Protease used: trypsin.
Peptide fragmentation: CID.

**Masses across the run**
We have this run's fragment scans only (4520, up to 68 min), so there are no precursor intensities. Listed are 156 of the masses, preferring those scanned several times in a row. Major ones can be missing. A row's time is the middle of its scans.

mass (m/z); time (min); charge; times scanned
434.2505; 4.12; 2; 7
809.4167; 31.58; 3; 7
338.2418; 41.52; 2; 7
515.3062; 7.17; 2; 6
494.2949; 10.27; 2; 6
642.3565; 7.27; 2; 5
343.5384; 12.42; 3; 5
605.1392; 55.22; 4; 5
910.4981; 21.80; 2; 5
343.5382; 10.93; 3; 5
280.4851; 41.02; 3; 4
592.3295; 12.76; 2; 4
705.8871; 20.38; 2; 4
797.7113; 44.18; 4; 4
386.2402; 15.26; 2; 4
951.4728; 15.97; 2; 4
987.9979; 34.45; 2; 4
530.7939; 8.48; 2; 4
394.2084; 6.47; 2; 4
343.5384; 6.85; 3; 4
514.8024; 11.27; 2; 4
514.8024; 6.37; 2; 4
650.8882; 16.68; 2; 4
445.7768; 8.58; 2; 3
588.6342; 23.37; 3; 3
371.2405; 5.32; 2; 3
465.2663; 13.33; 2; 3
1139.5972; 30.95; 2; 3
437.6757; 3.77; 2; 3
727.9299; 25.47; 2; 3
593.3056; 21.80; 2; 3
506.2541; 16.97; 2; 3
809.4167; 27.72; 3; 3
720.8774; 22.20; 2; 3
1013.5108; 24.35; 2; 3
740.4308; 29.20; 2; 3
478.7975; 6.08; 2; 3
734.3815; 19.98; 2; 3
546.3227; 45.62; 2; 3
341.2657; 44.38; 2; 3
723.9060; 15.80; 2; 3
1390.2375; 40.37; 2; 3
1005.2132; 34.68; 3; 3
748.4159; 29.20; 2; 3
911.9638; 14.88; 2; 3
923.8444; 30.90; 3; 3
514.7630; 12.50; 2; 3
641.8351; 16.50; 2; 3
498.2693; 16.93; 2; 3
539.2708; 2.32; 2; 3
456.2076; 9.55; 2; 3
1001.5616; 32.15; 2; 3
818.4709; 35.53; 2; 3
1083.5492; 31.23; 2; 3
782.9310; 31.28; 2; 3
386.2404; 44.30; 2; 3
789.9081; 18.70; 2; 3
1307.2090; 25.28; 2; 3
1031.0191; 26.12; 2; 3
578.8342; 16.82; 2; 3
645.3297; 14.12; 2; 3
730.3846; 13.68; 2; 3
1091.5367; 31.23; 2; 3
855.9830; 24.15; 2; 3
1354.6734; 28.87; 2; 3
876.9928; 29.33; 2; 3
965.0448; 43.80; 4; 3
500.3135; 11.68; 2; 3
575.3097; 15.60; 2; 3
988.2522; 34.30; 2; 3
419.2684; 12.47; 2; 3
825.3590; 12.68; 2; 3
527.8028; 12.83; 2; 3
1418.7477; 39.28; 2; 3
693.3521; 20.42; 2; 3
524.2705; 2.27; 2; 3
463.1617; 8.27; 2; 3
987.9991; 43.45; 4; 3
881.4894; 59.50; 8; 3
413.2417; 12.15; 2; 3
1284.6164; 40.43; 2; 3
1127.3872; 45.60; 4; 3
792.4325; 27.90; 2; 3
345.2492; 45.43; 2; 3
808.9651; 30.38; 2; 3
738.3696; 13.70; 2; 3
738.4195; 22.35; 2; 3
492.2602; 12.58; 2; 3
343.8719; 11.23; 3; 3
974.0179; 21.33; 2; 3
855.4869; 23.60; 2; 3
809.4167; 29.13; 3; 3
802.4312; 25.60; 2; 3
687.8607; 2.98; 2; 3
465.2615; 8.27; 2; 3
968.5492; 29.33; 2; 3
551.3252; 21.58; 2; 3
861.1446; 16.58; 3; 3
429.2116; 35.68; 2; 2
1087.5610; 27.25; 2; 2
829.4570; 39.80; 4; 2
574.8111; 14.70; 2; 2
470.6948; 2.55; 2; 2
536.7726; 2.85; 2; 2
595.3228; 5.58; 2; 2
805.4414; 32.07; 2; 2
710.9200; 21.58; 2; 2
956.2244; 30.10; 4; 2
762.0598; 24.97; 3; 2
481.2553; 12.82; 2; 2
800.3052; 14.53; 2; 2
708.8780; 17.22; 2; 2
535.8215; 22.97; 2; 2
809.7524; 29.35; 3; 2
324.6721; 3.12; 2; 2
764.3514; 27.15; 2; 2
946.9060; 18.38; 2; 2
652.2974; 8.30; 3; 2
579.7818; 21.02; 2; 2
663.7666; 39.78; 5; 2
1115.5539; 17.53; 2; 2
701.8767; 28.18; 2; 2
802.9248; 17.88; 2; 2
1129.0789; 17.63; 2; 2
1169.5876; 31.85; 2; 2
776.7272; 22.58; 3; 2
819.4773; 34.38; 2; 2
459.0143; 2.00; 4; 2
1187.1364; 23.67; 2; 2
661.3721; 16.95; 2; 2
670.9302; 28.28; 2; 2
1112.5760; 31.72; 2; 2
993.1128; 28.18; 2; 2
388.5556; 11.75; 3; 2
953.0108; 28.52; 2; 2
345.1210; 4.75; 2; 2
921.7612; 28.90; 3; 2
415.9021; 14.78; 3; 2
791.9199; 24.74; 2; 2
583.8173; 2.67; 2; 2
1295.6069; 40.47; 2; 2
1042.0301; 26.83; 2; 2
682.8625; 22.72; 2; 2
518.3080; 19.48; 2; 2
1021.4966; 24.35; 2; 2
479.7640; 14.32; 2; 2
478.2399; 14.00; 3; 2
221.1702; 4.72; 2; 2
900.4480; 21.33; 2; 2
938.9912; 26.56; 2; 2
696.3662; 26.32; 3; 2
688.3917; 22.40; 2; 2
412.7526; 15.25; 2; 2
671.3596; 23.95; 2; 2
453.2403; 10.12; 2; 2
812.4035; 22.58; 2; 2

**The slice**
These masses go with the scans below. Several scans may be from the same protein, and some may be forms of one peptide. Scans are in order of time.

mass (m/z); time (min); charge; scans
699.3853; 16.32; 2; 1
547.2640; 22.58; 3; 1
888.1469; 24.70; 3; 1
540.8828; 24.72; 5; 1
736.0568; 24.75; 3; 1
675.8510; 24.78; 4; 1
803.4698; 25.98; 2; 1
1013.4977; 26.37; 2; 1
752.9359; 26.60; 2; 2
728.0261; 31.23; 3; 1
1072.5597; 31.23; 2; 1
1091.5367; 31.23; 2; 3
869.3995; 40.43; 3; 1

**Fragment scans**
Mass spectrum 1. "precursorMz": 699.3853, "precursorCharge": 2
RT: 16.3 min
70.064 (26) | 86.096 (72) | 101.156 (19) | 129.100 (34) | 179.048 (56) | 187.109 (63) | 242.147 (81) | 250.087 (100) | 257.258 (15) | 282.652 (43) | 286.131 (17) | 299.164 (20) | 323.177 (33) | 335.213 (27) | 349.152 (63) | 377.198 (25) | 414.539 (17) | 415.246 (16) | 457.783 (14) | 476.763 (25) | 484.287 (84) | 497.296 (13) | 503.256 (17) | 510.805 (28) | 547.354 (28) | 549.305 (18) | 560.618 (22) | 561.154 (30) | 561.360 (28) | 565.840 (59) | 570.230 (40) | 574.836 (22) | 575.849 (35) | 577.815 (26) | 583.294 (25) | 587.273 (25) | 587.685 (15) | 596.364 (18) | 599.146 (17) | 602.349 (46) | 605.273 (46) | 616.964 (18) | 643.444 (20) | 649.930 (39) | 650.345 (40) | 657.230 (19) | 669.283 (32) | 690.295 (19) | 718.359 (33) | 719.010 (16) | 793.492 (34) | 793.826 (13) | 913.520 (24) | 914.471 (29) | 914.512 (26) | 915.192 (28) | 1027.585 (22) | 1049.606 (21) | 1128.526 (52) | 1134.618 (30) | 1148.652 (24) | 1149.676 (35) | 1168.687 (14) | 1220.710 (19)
Ions assigned:
ion	m/z
y1+ +C[+57.0215]	179.05
y2+ +A	250.09
y3+ +V	349.15
y5+ +QQ	605.27
y6+ +L	718.36
y8+ +PV	914.47
b2+ +IQ	242.15
b4+ +KN	484.29
b7+ +PVL	793.49
b9+ +QQ	1049.61
b10++ +V	574.84
b10-H2O++	565.84
Imm-P	70.06
Imm-L/I	86.10
Proposed peptides:
#1 IQKNPVLQQVAC[+57.0215] (prob. 0.99)

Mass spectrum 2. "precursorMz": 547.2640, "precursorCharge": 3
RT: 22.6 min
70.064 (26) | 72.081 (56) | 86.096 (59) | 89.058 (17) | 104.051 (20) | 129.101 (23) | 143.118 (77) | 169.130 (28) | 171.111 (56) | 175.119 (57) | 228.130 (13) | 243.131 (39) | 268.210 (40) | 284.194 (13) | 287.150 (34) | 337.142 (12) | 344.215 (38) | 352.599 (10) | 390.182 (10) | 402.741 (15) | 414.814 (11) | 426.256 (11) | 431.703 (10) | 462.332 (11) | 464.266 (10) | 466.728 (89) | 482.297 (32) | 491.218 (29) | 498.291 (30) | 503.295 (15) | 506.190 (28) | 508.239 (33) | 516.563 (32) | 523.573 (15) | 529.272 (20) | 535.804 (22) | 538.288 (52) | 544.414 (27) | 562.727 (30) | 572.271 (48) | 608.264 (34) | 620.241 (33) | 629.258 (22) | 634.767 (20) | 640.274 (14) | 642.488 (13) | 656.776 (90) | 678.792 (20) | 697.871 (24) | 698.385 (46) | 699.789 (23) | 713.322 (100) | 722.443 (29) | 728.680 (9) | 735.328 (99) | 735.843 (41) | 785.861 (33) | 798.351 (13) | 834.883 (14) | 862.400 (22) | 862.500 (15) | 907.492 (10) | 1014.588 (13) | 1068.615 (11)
Ions assigned:
ion	m/z
y1+ +R	175.12
y8+	862.40
y8++	431.70
y11++ +DLE[+37.9559]	629.26
y12++ +V	678.79
y13++ +L	735.33
b2+ +AV	171.11
b3+ +L	284.19
b5+ +VD	498.29
y9-H2O++	506.19
y10-H2O++	562.73
y11-H2O++	620.24
a2+	143.12
Imm-P	70.06
Imm-V	72.08
Imm-L/I	86.10
Imm-M	104.05
Proposed peptides:
#1 AVLVDLEPGTMDSVR and a potassium ion in place of a proton (+37.956 Da), position not fixed by the fragments (prob. 0.40)
From: Tubulin beta chain (TUBB4A, A0A3Q2H3R5), if the peptide is right

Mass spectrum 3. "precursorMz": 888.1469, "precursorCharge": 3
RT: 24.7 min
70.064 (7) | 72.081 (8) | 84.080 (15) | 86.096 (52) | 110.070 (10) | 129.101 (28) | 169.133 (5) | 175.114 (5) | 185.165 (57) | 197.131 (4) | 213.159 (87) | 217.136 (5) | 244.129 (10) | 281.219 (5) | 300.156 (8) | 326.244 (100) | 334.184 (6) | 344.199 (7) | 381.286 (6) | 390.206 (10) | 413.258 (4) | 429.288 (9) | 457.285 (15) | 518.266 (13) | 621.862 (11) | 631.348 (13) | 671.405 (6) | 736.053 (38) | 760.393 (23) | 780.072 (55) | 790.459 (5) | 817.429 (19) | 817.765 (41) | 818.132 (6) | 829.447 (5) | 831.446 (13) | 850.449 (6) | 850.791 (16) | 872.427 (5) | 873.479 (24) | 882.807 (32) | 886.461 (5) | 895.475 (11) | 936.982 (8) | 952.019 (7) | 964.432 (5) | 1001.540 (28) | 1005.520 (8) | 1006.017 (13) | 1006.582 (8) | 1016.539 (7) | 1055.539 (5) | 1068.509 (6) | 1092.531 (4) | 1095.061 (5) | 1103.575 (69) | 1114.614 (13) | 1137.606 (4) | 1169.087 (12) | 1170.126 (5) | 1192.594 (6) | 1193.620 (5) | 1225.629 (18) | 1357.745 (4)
Ions assigned:
ion	m/z
y4+	390.21
y5+ +Q	518.27
y6+ +I	631.35
y7+ +E	760.39
y8+ +L	873.48
y9+ +Q	1001.54
y10+ +I	1114.61
y11++ +K	621.86
y12+ +D	1357.75
y16++	886.46
y17++ +T	936.98
y18++ +H	1005.52
y20++ +PV	1103.58
y21++ +M	1169.09
y22++ +L	1225.63
y22+++	817.43
y23+++ +V	850.45
b2+ +IV	213.16
b3+ +L	326.24
b4+ +M	457.29
b7+ +PVH	790.46
b11+	1192.59
b15++	831.45
b16++ +Q	895.48
b17++ +L	952.02
b18++ +E	1016.54
y20-NH3++	1095.06
a2+	185.17
a4+	429.29
int DK	244.13
int ADI	300.16
int PVH	334.18
int VLM	344.20
Imm-P	70.06
Imm-V	72.08
Imm-K-NH3	84.08
Imm-L/I	86.10
Imm-H	110.07
y22+++ iso1	817.77
y23+++ iso1	850.79
y18++ iso1	1006.02
Proposed peptides:
#1 IVLMPVHTDADIDKIQLEIQAGSR (prob. 0.99)

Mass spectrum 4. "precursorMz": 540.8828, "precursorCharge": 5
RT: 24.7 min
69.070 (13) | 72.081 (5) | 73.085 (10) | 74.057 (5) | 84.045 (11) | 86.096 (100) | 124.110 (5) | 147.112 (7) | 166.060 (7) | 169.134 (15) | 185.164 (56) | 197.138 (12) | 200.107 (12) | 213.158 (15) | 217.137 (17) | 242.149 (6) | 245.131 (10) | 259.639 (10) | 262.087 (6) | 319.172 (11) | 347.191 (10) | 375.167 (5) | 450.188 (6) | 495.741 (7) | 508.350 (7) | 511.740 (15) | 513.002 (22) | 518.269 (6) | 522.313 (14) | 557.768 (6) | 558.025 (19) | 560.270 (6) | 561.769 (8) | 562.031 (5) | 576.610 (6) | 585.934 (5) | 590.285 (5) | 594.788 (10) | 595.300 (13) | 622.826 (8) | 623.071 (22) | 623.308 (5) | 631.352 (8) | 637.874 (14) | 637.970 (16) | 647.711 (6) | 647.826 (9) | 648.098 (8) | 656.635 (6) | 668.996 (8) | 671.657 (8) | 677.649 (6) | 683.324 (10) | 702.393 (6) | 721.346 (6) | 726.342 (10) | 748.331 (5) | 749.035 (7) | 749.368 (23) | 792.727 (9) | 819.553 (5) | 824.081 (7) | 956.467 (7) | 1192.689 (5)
Ions assigned:
ion	m/z
y3+ +GSR	319.17
y5+ +QA	518.27
y5++	259.64
y6+ +I	631.35
y18+++	683.32
b2+ +IV	213.16
a2+	185.16
Imm-V	72.08
Imm-E-H2O	84.05
Imm-L/I	86.10
Proposed peptides:
#1 IVLMPVHTDADIDKIQLEIQAGSR with a potassium ion in place of a proton (+37.956 Da); the site is not settled (prob. 0.30)

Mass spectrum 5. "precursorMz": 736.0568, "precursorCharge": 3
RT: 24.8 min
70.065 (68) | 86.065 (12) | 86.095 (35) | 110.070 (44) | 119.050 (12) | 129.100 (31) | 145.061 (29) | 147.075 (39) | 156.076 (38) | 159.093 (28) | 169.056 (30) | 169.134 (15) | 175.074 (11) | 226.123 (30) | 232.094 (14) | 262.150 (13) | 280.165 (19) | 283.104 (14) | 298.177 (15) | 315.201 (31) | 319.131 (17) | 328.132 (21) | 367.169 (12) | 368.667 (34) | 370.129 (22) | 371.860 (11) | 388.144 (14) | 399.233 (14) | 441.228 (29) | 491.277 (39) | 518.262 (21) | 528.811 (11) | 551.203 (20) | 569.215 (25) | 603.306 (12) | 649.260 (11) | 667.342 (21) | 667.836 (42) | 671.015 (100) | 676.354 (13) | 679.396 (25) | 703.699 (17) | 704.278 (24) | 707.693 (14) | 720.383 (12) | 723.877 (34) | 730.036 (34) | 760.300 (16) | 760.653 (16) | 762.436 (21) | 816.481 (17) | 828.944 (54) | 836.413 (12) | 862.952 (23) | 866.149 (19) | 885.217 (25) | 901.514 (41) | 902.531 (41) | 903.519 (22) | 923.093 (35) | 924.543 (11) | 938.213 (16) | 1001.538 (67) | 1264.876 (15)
Ions assigned:
ion	m/z
y2+ +SR	262.15
y5+ +QAG	518.26
y9+	1001.54
y15++	828.94
y19+++	703.70
b7++	368.67
b11++	603.31
b12++ +Q	667.34
b13++ +L	723.88
a2+	169.13
parent-H2O+++	730.04
Imm-P	70.07
Imm-L/I	86.10
Imm-H	110.07
Proposed peptides:
#1 PVHTDADIDKIQLEIQAGSR (prob. 0.50)

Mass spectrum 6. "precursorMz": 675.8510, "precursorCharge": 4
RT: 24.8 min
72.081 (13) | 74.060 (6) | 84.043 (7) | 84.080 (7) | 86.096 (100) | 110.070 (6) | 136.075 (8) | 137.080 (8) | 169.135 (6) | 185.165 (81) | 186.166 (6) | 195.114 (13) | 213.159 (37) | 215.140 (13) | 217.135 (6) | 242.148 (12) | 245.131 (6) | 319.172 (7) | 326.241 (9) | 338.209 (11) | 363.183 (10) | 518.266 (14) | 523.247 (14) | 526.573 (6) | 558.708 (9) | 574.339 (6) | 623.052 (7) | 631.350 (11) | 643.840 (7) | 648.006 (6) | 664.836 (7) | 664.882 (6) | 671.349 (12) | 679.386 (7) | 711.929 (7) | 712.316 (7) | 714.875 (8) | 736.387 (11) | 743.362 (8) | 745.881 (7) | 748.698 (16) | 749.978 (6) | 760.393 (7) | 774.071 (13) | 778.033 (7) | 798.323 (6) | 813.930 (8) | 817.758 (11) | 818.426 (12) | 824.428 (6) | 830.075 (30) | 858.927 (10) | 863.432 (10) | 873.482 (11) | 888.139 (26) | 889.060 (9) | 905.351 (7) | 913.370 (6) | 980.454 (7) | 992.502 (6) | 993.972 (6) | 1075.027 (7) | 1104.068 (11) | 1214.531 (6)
Ions assigned:
ion	m/z
y3+ +GSR	319.17
y5+ +QA	518.27
y6+ +I	631.35
y7+ +E	760.39
y8+ +L	873.48
y20+++	748.70
y22+++ +LM	830.08
b2+ +IV	213.16
b3+ +L	326.24
y7-NH3+	743.36
a2+	185.17
parent-H2O++++	671.35
int LM-CO	217.14
int IQ	242.15
int LM	245.13
Imm-V	72.08
Imm-T	74.06
Imm-E-H2O	84.04
Imm-K-NH3	84.08
Imm-L/I	86.10
Imm-H	110.07
Proposed peptides:
#1 IVLMPVHTDADIDKIQLEIQAGSR with a potassium ion in place of a proton (+37.956 Da); the site is not settled (prob. 0.40)

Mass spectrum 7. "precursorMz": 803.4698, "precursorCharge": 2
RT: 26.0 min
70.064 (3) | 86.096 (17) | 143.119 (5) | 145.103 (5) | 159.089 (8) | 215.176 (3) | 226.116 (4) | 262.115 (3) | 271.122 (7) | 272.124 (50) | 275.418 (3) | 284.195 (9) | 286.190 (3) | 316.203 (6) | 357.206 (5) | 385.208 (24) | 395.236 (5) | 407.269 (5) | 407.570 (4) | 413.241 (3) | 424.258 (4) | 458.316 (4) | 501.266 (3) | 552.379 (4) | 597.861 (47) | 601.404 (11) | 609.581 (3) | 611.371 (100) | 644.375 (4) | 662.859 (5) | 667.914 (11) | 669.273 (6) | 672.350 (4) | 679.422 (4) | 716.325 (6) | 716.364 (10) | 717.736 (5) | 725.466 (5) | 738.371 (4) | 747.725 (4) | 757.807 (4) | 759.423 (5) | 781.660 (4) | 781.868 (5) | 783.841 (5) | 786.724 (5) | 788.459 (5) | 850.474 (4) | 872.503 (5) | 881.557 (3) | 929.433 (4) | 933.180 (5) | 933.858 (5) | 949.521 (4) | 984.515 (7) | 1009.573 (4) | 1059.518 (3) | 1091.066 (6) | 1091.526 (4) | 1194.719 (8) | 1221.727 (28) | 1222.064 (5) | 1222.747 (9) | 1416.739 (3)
Ions assigned: nothing assigned
Proposed peptides: no reliable match

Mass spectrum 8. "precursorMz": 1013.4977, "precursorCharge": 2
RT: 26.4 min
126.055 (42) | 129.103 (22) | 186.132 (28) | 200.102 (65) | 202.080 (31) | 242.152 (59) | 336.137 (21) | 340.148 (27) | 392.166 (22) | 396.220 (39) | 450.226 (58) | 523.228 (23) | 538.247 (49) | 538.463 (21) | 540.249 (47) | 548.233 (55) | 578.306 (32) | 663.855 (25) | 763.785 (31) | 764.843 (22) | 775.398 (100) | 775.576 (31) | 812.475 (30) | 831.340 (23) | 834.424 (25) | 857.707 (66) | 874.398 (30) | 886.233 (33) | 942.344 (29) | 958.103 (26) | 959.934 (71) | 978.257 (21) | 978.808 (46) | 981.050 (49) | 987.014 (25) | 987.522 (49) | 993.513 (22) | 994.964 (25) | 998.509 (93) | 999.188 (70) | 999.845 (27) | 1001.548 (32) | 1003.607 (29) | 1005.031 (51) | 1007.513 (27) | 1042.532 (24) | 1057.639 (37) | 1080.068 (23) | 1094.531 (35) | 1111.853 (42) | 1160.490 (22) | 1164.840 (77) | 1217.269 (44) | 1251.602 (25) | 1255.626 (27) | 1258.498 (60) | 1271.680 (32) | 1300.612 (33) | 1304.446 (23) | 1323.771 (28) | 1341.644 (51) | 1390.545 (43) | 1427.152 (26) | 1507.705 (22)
Ions assigned: nothing assigned
Proposed peptides: no reliable match

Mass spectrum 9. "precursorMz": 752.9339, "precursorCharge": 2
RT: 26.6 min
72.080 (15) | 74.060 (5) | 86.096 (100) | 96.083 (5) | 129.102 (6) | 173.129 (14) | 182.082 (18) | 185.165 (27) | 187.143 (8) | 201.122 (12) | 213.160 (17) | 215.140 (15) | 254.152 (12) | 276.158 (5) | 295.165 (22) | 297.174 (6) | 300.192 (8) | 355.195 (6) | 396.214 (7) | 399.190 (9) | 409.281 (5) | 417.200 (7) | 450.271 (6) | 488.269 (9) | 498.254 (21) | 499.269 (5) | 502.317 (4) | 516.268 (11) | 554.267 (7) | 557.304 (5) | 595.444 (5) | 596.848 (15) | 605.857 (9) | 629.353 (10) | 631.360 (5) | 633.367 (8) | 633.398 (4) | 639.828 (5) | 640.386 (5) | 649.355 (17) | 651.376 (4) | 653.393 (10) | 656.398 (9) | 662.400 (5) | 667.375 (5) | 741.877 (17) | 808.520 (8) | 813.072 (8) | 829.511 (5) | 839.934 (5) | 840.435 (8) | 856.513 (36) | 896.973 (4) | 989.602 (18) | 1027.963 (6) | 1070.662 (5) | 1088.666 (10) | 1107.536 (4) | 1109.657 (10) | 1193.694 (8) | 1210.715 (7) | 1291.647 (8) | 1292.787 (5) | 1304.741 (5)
Ions assigned:
ion	m/z
y1+ +Y	182.08
y2+ +L	295.17
y3+ +T	396.21
y6+ +PGV	649.36
y9+ +IKV	989.60
y10+ +V	1088.67
y12+ +DT	1304.74
b2+ +SI	201.12
b4+ +DT	417.20
b5+ +V	516.27
b6+ +I	629.35
b8+ +KV	856.51
b11+ +PGV	1109.66
b12+ +T	1210.72
b12++	605.86
b13++ +L	662.40
y10-H2O+	1070.66
b4-H2O+	399.19
b5-H2O+	498.25
b12-NH3+	1193.69
b12-H2O++	596.85
b13-H2O++	653.39
a2+	173.13
a5+	488.27
int VI-CO	185.17
int TL-CO	187.14
int VI	213.16
int TL	215.14
int VPG	254.15
int PGVT	355.20
Imm-V	72.08
Imm-T	74.06
Imm-L/I	86.10
Proposed peptides:
#1 SIDTVIKVPGVTLY (prob. 0.99)

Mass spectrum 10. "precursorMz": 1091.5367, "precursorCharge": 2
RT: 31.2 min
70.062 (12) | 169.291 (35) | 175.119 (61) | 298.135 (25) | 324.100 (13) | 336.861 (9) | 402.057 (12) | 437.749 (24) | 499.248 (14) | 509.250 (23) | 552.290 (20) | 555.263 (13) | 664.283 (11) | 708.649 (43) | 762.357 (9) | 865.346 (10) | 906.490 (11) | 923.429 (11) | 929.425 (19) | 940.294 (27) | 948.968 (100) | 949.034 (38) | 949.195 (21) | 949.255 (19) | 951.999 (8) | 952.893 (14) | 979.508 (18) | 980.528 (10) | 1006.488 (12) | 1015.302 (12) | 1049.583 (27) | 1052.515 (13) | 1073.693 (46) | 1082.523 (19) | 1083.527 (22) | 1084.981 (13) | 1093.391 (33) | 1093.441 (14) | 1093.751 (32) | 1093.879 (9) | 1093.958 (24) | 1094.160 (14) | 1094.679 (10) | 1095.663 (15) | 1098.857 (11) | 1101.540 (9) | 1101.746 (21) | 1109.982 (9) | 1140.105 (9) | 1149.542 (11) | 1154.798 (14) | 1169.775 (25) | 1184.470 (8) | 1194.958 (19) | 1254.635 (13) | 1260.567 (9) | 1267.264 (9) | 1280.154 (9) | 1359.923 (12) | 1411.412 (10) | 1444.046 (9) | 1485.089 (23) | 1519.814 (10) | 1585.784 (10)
Ions assigned:
ion	m/z
y1+ +R	175.12
y4+ +MFV	552.29
y8+	979.51
y14+	1519.81
y18++	1006.49
b3+ +VAD[+37.9559]	324.10
b7+	762.36
b13+	1260.57
parent-H2O++	1082.52
Imm-P	70.06
Proposed peptides:
#1 VADPIEVGIAAEGLQEMFVR + a potassium ion in place of a proton (+37.956 Da) (site open) (prob. 0.40)

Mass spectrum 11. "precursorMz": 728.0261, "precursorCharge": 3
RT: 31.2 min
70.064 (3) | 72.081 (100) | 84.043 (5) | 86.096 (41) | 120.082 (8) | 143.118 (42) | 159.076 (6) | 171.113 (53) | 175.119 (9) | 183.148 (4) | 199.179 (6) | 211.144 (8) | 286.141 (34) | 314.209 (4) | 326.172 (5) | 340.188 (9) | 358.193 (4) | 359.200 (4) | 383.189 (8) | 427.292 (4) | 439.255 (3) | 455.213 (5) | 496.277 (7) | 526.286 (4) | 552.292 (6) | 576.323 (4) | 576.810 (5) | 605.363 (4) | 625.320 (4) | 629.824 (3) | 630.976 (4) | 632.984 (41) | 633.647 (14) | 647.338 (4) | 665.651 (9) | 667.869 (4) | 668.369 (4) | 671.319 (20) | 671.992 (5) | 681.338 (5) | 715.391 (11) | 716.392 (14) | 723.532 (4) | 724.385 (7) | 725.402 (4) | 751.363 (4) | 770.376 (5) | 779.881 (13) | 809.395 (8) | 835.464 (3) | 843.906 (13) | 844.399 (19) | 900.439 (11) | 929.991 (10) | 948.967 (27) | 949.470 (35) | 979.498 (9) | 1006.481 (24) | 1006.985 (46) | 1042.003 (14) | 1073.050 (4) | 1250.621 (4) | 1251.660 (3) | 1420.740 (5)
Ions assigned:
ion	m/z
y1+ +R	175.12
y4+ +MFV	552.29
y5+ +E	681.34
y6+ +Q	809.40
y8+ +GL	979.50
y11+ +AAE	1250.62
y13+ +GI	1420.74
y15++ +E[+37.9559]V	843.91
y16++ +I	900.44
y17++ +P	948.97
y17+++	632.98
y18++ +D	1006.48
y18+++	671.32
y19++ +A	1042.00
b2+ +VA	171.11
b3+ +D	286.14
b4+ +P	383.19
b5+ +I	496.28
a2+	143.12
int PI-CO	183.15
int PI	211.14
int DPI	326.17
Imm-P	70.06
Imm-V	72.08
Imm-L/I	86.10
Imm-F	120.08
y17++ iso1	949.47
y18++ iso1	1006.99
Proposed peptides:
#1 VADPIEVGIAAEGLQEMFVR and a potassium ion in place of a proton (+37.956 Da), position not fixed by the fragments (prob. 0.90)

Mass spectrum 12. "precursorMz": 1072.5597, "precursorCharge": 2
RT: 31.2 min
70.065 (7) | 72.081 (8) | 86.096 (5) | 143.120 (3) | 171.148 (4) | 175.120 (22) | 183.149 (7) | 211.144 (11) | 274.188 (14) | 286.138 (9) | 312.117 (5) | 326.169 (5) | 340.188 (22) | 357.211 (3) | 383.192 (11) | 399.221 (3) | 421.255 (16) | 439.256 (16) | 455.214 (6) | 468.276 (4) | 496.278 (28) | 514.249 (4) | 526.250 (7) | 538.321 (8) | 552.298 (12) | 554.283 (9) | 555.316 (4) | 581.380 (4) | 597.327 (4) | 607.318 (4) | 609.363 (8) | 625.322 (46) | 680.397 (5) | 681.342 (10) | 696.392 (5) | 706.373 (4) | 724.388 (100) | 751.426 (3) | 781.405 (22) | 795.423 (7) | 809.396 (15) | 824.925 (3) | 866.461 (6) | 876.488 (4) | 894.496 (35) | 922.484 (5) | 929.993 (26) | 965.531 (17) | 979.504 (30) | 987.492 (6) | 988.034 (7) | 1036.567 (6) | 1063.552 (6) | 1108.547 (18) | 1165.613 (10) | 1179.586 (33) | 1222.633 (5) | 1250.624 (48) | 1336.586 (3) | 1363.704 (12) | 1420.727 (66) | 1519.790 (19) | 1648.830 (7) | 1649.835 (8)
Against scan 11, this peptide measures about 37.95 Da lighter. Recurring here: that scan's b5+, y1+, y4+, y5+, y6+, y8+, y11+ and y13+. Moved by the same mass, divided by the ion's charge: scan 11's y15++ to 824.93, y17++ to 929.99, y18++ to 987.49.
Ions assigned:
ion	m/z
y1+ +R	175.12
y2+ +V	274.19
y3+ +F	421.26
y4+ +M	552.30
y5+ +E	681.34
y6+ +Q	809.40
y7+ +L	922.48
y8+ +G	979.50
y9+ +E	1108.55
y10+ +A	1179.59
y11+ +A	1250.62
y12+ +I	1363.70
y13+ +G	1420.73
y14+ +V	1519.79
y15+ +E	1648.83
y15++	824.93
y17++ +PI	929.99
y18++ +D	987.49
b3+ +VAD	286.14
b4+ +P	383.19
b5+ +I	496.28
b6+ +E	625.32
b7+ +V	724.39
b8+ +G	781.41
b9+ +I	894.50
b10+ +A	965.53
b11+ +A	1036.57
b12+ +E	1165.61
b13+ +G	1222.63
b7-H2O+	706.37
b9-H2O+	876.49
a2+	143.12
a6+	597.33
a7+	696.39
parent-H2O++	1063.55
int PI-CO	183.15
int PI	211.14
int DPI	326.17
int PIE	340.19
int PIEV	439.26
int DPIE	455.21
int PIEVGI	609.36
Imm-P	70.07
Imm-V	72.08
Imm-L/I	86.10
y15+ iso1	1649.84
Proposed peptides:
#1 VADPIEVGIAAEGLQEMFVR (prob. 0.99)

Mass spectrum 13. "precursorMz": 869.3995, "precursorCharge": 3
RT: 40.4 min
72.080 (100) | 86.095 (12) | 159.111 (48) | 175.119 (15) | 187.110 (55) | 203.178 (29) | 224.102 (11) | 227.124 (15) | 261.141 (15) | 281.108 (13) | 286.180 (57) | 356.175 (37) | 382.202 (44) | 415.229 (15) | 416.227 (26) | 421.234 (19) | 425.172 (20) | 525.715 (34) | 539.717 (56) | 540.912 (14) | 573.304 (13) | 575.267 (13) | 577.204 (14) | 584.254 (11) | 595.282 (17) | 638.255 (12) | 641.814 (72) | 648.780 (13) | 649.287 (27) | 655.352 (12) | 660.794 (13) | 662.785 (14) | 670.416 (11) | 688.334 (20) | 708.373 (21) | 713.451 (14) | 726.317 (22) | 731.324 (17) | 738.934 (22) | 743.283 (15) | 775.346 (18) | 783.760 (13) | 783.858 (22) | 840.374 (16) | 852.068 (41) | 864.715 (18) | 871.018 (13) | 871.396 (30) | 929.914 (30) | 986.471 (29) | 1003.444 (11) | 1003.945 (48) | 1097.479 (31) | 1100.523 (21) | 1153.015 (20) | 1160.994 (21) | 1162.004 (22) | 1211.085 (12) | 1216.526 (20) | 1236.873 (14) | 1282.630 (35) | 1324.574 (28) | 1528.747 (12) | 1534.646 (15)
Ions assigned:
ion	m/z
y1+ +R	175.12
y5+	595.28
y6+ +L	708.37
y8+ +FM	986.47
y12+	1282.63
y12++	641.81
y14+ +FV	1528.75
y16++ +YE[+37.9559]	929.91
y17++ +F	1003.44
y19++ +EW	1160.99
b2+ +SV	187.11
b3+ +V	286.18
b10+	1324.57
a2+	159.11
int PGAAFM	575.27
int YE[+37.9559]FV	577.20
Imm-V	72.08
Imm-L/I	86.10
Proposed peptides:
#1 SVVEWFYEFVPGAAFMLGFSER + a potassium ion in place of a proton (+37.956 Da) (site open) (prob. 0.40)

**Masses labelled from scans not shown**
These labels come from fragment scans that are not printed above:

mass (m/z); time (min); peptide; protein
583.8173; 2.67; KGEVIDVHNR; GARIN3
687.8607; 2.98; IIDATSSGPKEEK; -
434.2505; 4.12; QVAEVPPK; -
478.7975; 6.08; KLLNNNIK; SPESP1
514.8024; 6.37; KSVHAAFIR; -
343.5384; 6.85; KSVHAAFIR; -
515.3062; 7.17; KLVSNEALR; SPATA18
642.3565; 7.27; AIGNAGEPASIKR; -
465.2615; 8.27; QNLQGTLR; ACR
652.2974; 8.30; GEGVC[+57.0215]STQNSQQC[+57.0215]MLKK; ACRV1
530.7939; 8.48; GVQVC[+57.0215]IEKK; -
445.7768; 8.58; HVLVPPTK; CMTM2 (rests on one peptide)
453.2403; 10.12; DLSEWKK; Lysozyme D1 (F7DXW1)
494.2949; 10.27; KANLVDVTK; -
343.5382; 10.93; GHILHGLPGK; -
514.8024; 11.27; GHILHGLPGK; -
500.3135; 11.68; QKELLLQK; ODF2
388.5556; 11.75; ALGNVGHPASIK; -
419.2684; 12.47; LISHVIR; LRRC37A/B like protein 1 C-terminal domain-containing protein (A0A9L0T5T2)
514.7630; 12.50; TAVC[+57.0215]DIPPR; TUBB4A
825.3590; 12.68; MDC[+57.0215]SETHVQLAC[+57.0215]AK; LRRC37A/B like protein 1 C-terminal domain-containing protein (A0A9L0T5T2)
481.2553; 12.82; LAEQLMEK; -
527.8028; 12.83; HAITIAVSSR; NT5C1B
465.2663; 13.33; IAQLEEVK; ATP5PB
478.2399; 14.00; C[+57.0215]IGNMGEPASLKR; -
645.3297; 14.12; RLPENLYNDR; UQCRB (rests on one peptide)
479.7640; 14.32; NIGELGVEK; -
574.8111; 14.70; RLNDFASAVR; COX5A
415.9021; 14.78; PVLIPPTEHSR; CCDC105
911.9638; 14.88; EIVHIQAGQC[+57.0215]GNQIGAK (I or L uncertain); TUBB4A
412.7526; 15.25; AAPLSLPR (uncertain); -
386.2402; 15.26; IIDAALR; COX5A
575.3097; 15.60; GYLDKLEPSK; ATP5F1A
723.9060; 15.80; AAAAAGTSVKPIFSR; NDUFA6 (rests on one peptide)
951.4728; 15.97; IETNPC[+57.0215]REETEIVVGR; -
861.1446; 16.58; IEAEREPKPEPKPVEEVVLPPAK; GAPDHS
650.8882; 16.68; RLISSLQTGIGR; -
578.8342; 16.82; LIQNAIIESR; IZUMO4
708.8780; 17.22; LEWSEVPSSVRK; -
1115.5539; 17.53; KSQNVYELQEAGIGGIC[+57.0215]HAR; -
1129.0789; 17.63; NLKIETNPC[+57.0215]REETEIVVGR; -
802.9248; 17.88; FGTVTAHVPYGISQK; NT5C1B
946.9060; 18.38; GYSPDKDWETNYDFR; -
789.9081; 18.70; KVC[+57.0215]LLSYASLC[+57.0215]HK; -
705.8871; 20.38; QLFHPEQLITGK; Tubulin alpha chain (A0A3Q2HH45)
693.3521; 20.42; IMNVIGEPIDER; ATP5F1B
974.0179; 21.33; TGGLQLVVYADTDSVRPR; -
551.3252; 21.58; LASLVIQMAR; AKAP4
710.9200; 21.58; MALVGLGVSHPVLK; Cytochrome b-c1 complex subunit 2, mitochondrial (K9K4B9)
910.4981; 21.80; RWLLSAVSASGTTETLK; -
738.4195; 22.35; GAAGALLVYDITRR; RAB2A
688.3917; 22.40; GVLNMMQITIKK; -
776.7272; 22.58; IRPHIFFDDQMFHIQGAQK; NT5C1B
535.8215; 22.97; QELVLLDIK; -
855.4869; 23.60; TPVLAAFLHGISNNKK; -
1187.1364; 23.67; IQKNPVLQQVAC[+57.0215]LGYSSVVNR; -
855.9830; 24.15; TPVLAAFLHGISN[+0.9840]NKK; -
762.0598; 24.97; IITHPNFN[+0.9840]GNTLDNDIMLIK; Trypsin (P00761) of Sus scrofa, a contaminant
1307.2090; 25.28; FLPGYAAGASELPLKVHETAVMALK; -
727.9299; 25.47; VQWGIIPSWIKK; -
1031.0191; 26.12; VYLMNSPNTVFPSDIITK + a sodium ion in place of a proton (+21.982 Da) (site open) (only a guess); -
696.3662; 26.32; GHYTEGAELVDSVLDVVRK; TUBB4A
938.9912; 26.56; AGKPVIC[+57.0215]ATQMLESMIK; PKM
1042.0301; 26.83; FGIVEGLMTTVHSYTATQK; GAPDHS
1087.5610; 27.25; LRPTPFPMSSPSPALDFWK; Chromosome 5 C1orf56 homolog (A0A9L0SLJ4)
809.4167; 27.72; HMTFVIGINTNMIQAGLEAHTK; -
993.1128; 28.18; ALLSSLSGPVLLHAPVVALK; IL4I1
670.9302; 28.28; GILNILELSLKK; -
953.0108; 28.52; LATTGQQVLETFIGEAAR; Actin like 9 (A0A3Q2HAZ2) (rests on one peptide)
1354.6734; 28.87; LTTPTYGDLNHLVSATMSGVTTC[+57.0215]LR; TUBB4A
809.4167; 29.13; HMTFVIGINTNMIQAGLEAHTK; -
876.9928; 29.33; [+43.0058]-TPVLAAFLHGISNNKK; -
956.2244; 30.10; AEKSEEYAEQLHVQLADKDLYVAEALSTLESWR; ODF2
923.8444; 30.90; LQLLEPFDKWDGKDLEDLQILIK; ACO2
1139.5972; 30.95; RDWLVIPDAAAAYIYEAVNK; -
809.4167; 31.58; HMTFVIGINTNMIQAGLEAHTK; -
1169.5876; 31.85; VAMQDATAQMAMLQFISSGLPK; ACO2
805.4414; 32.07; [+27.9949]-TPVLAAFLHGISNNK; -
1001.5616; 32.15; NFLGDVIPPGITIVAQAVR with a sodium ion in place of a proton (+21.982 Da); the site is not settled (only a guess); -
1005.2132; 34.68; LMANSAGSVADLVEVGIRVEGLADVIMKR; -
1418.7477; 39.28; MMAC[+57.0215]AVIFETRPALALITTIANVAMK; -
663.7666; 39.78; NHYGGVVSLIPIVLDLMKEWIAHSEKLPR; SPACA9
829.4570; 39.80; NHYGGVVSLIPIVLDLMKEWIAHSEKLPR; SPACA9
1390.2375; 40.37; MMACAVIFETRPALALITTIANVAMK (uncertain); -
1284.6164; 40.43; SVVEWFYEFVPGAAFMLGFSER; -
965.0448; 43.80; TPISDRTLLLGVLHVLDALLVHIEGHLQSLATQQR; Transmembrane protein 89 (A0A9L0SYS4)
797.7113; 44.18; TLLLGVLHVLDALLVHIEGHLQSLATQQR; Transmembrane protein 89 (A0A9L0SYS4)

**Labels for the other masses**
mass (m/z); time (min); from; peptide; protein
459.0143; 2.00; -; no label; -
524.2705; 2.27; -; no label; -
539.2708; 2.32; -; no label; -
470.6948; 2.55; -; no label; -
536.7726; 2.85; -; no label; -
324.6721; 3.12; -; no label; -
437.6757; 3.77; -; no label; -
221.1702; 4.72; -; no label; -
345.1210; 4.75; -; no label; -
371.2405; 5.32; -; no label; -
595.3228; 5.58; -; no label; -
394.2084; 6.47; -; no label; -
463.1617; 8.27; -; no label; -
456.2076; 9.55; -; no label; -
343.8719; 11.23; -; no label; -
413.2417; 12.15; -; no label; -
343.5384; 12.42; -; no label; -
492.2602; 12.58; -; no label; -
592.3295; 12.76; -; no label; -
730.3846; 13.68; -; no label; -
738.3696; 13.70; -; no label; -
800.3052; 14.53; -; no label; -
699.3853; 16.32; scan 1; IQKNPVLQQVAC[+57.0215]; -
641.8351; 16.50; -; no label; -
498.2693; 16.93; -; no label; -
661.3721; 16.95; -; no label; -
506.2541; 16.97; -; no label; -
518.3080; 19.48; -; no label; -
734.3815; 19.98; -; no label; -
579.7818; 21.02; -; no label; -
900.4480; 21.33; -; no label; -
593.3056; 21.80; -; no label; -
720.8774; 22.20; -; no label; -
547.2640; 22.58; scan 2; AVLVDLEPGTMDSVR with a potassium ion in place of a proton (+37.956 Da) (unlocalised) (only a guess); TUBB4A, if the peptide is right
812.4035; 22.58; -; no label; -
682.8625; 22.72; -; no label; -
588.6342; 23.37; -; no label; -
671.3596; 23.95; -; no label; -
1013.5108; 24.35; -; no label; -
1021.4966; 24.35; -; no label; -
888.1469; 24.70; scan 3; IVLMPVHTDADIDKIQLEIQAGSR; -
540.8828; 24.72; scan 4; IVLMPVHTDADIDKIQLEIQAGSR with a potassium ion in place of a proton (+37.956 Da); the site is not settled (only a guess); -
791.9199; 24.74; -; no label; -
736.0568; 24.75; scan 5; PVHTDADIDKIQLEIQAGSR (only a guess); -
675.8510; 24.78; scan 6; IVLMPVHTDADIDKIQLEIQAGSR, carrying a potassium ion in place of a proton (+37.956 Da) at an undetermined site (only a guess); -
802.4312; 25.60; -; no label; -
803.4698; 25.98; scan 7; no label; -
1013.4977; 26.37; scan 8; no label; -
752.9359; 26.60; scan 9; SIDTVIKVPGVTLY; -
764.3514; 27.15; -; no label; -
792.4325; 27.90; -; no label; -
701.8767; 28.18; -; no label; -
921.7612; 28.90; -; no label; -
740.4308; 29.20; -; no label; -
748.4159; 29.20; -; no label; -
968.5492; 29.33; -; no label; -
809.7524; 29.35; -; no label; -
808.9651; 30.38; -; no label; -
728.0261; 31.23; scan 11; VADPIEVGIAAEGLQEMFVR, carrying a potassium ion in place of a proton (+37.956 Da) at an undetermined site; -
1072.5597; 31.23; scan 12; VADPIEVGIAAEGLQEMFVR; -
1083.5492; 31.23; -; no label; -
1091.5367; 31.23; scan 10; VADPIEVGIAAEGLQEMFVR with a potassium ion in place of a proton (+37.956 Da); the site is not settled (only a guess); -
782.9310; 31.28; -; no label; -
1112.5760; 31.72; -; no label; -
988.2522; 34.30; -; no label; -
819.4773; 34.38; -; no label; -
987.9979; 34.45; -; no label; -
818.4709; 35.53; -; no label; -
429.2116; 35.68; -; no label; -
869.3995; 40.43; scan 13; SVVEWFYEFVPGAAFMLGFSER and a potassium ion in place of a proton (+37.956 Da), position not fixed by the fragments (only a guess); -
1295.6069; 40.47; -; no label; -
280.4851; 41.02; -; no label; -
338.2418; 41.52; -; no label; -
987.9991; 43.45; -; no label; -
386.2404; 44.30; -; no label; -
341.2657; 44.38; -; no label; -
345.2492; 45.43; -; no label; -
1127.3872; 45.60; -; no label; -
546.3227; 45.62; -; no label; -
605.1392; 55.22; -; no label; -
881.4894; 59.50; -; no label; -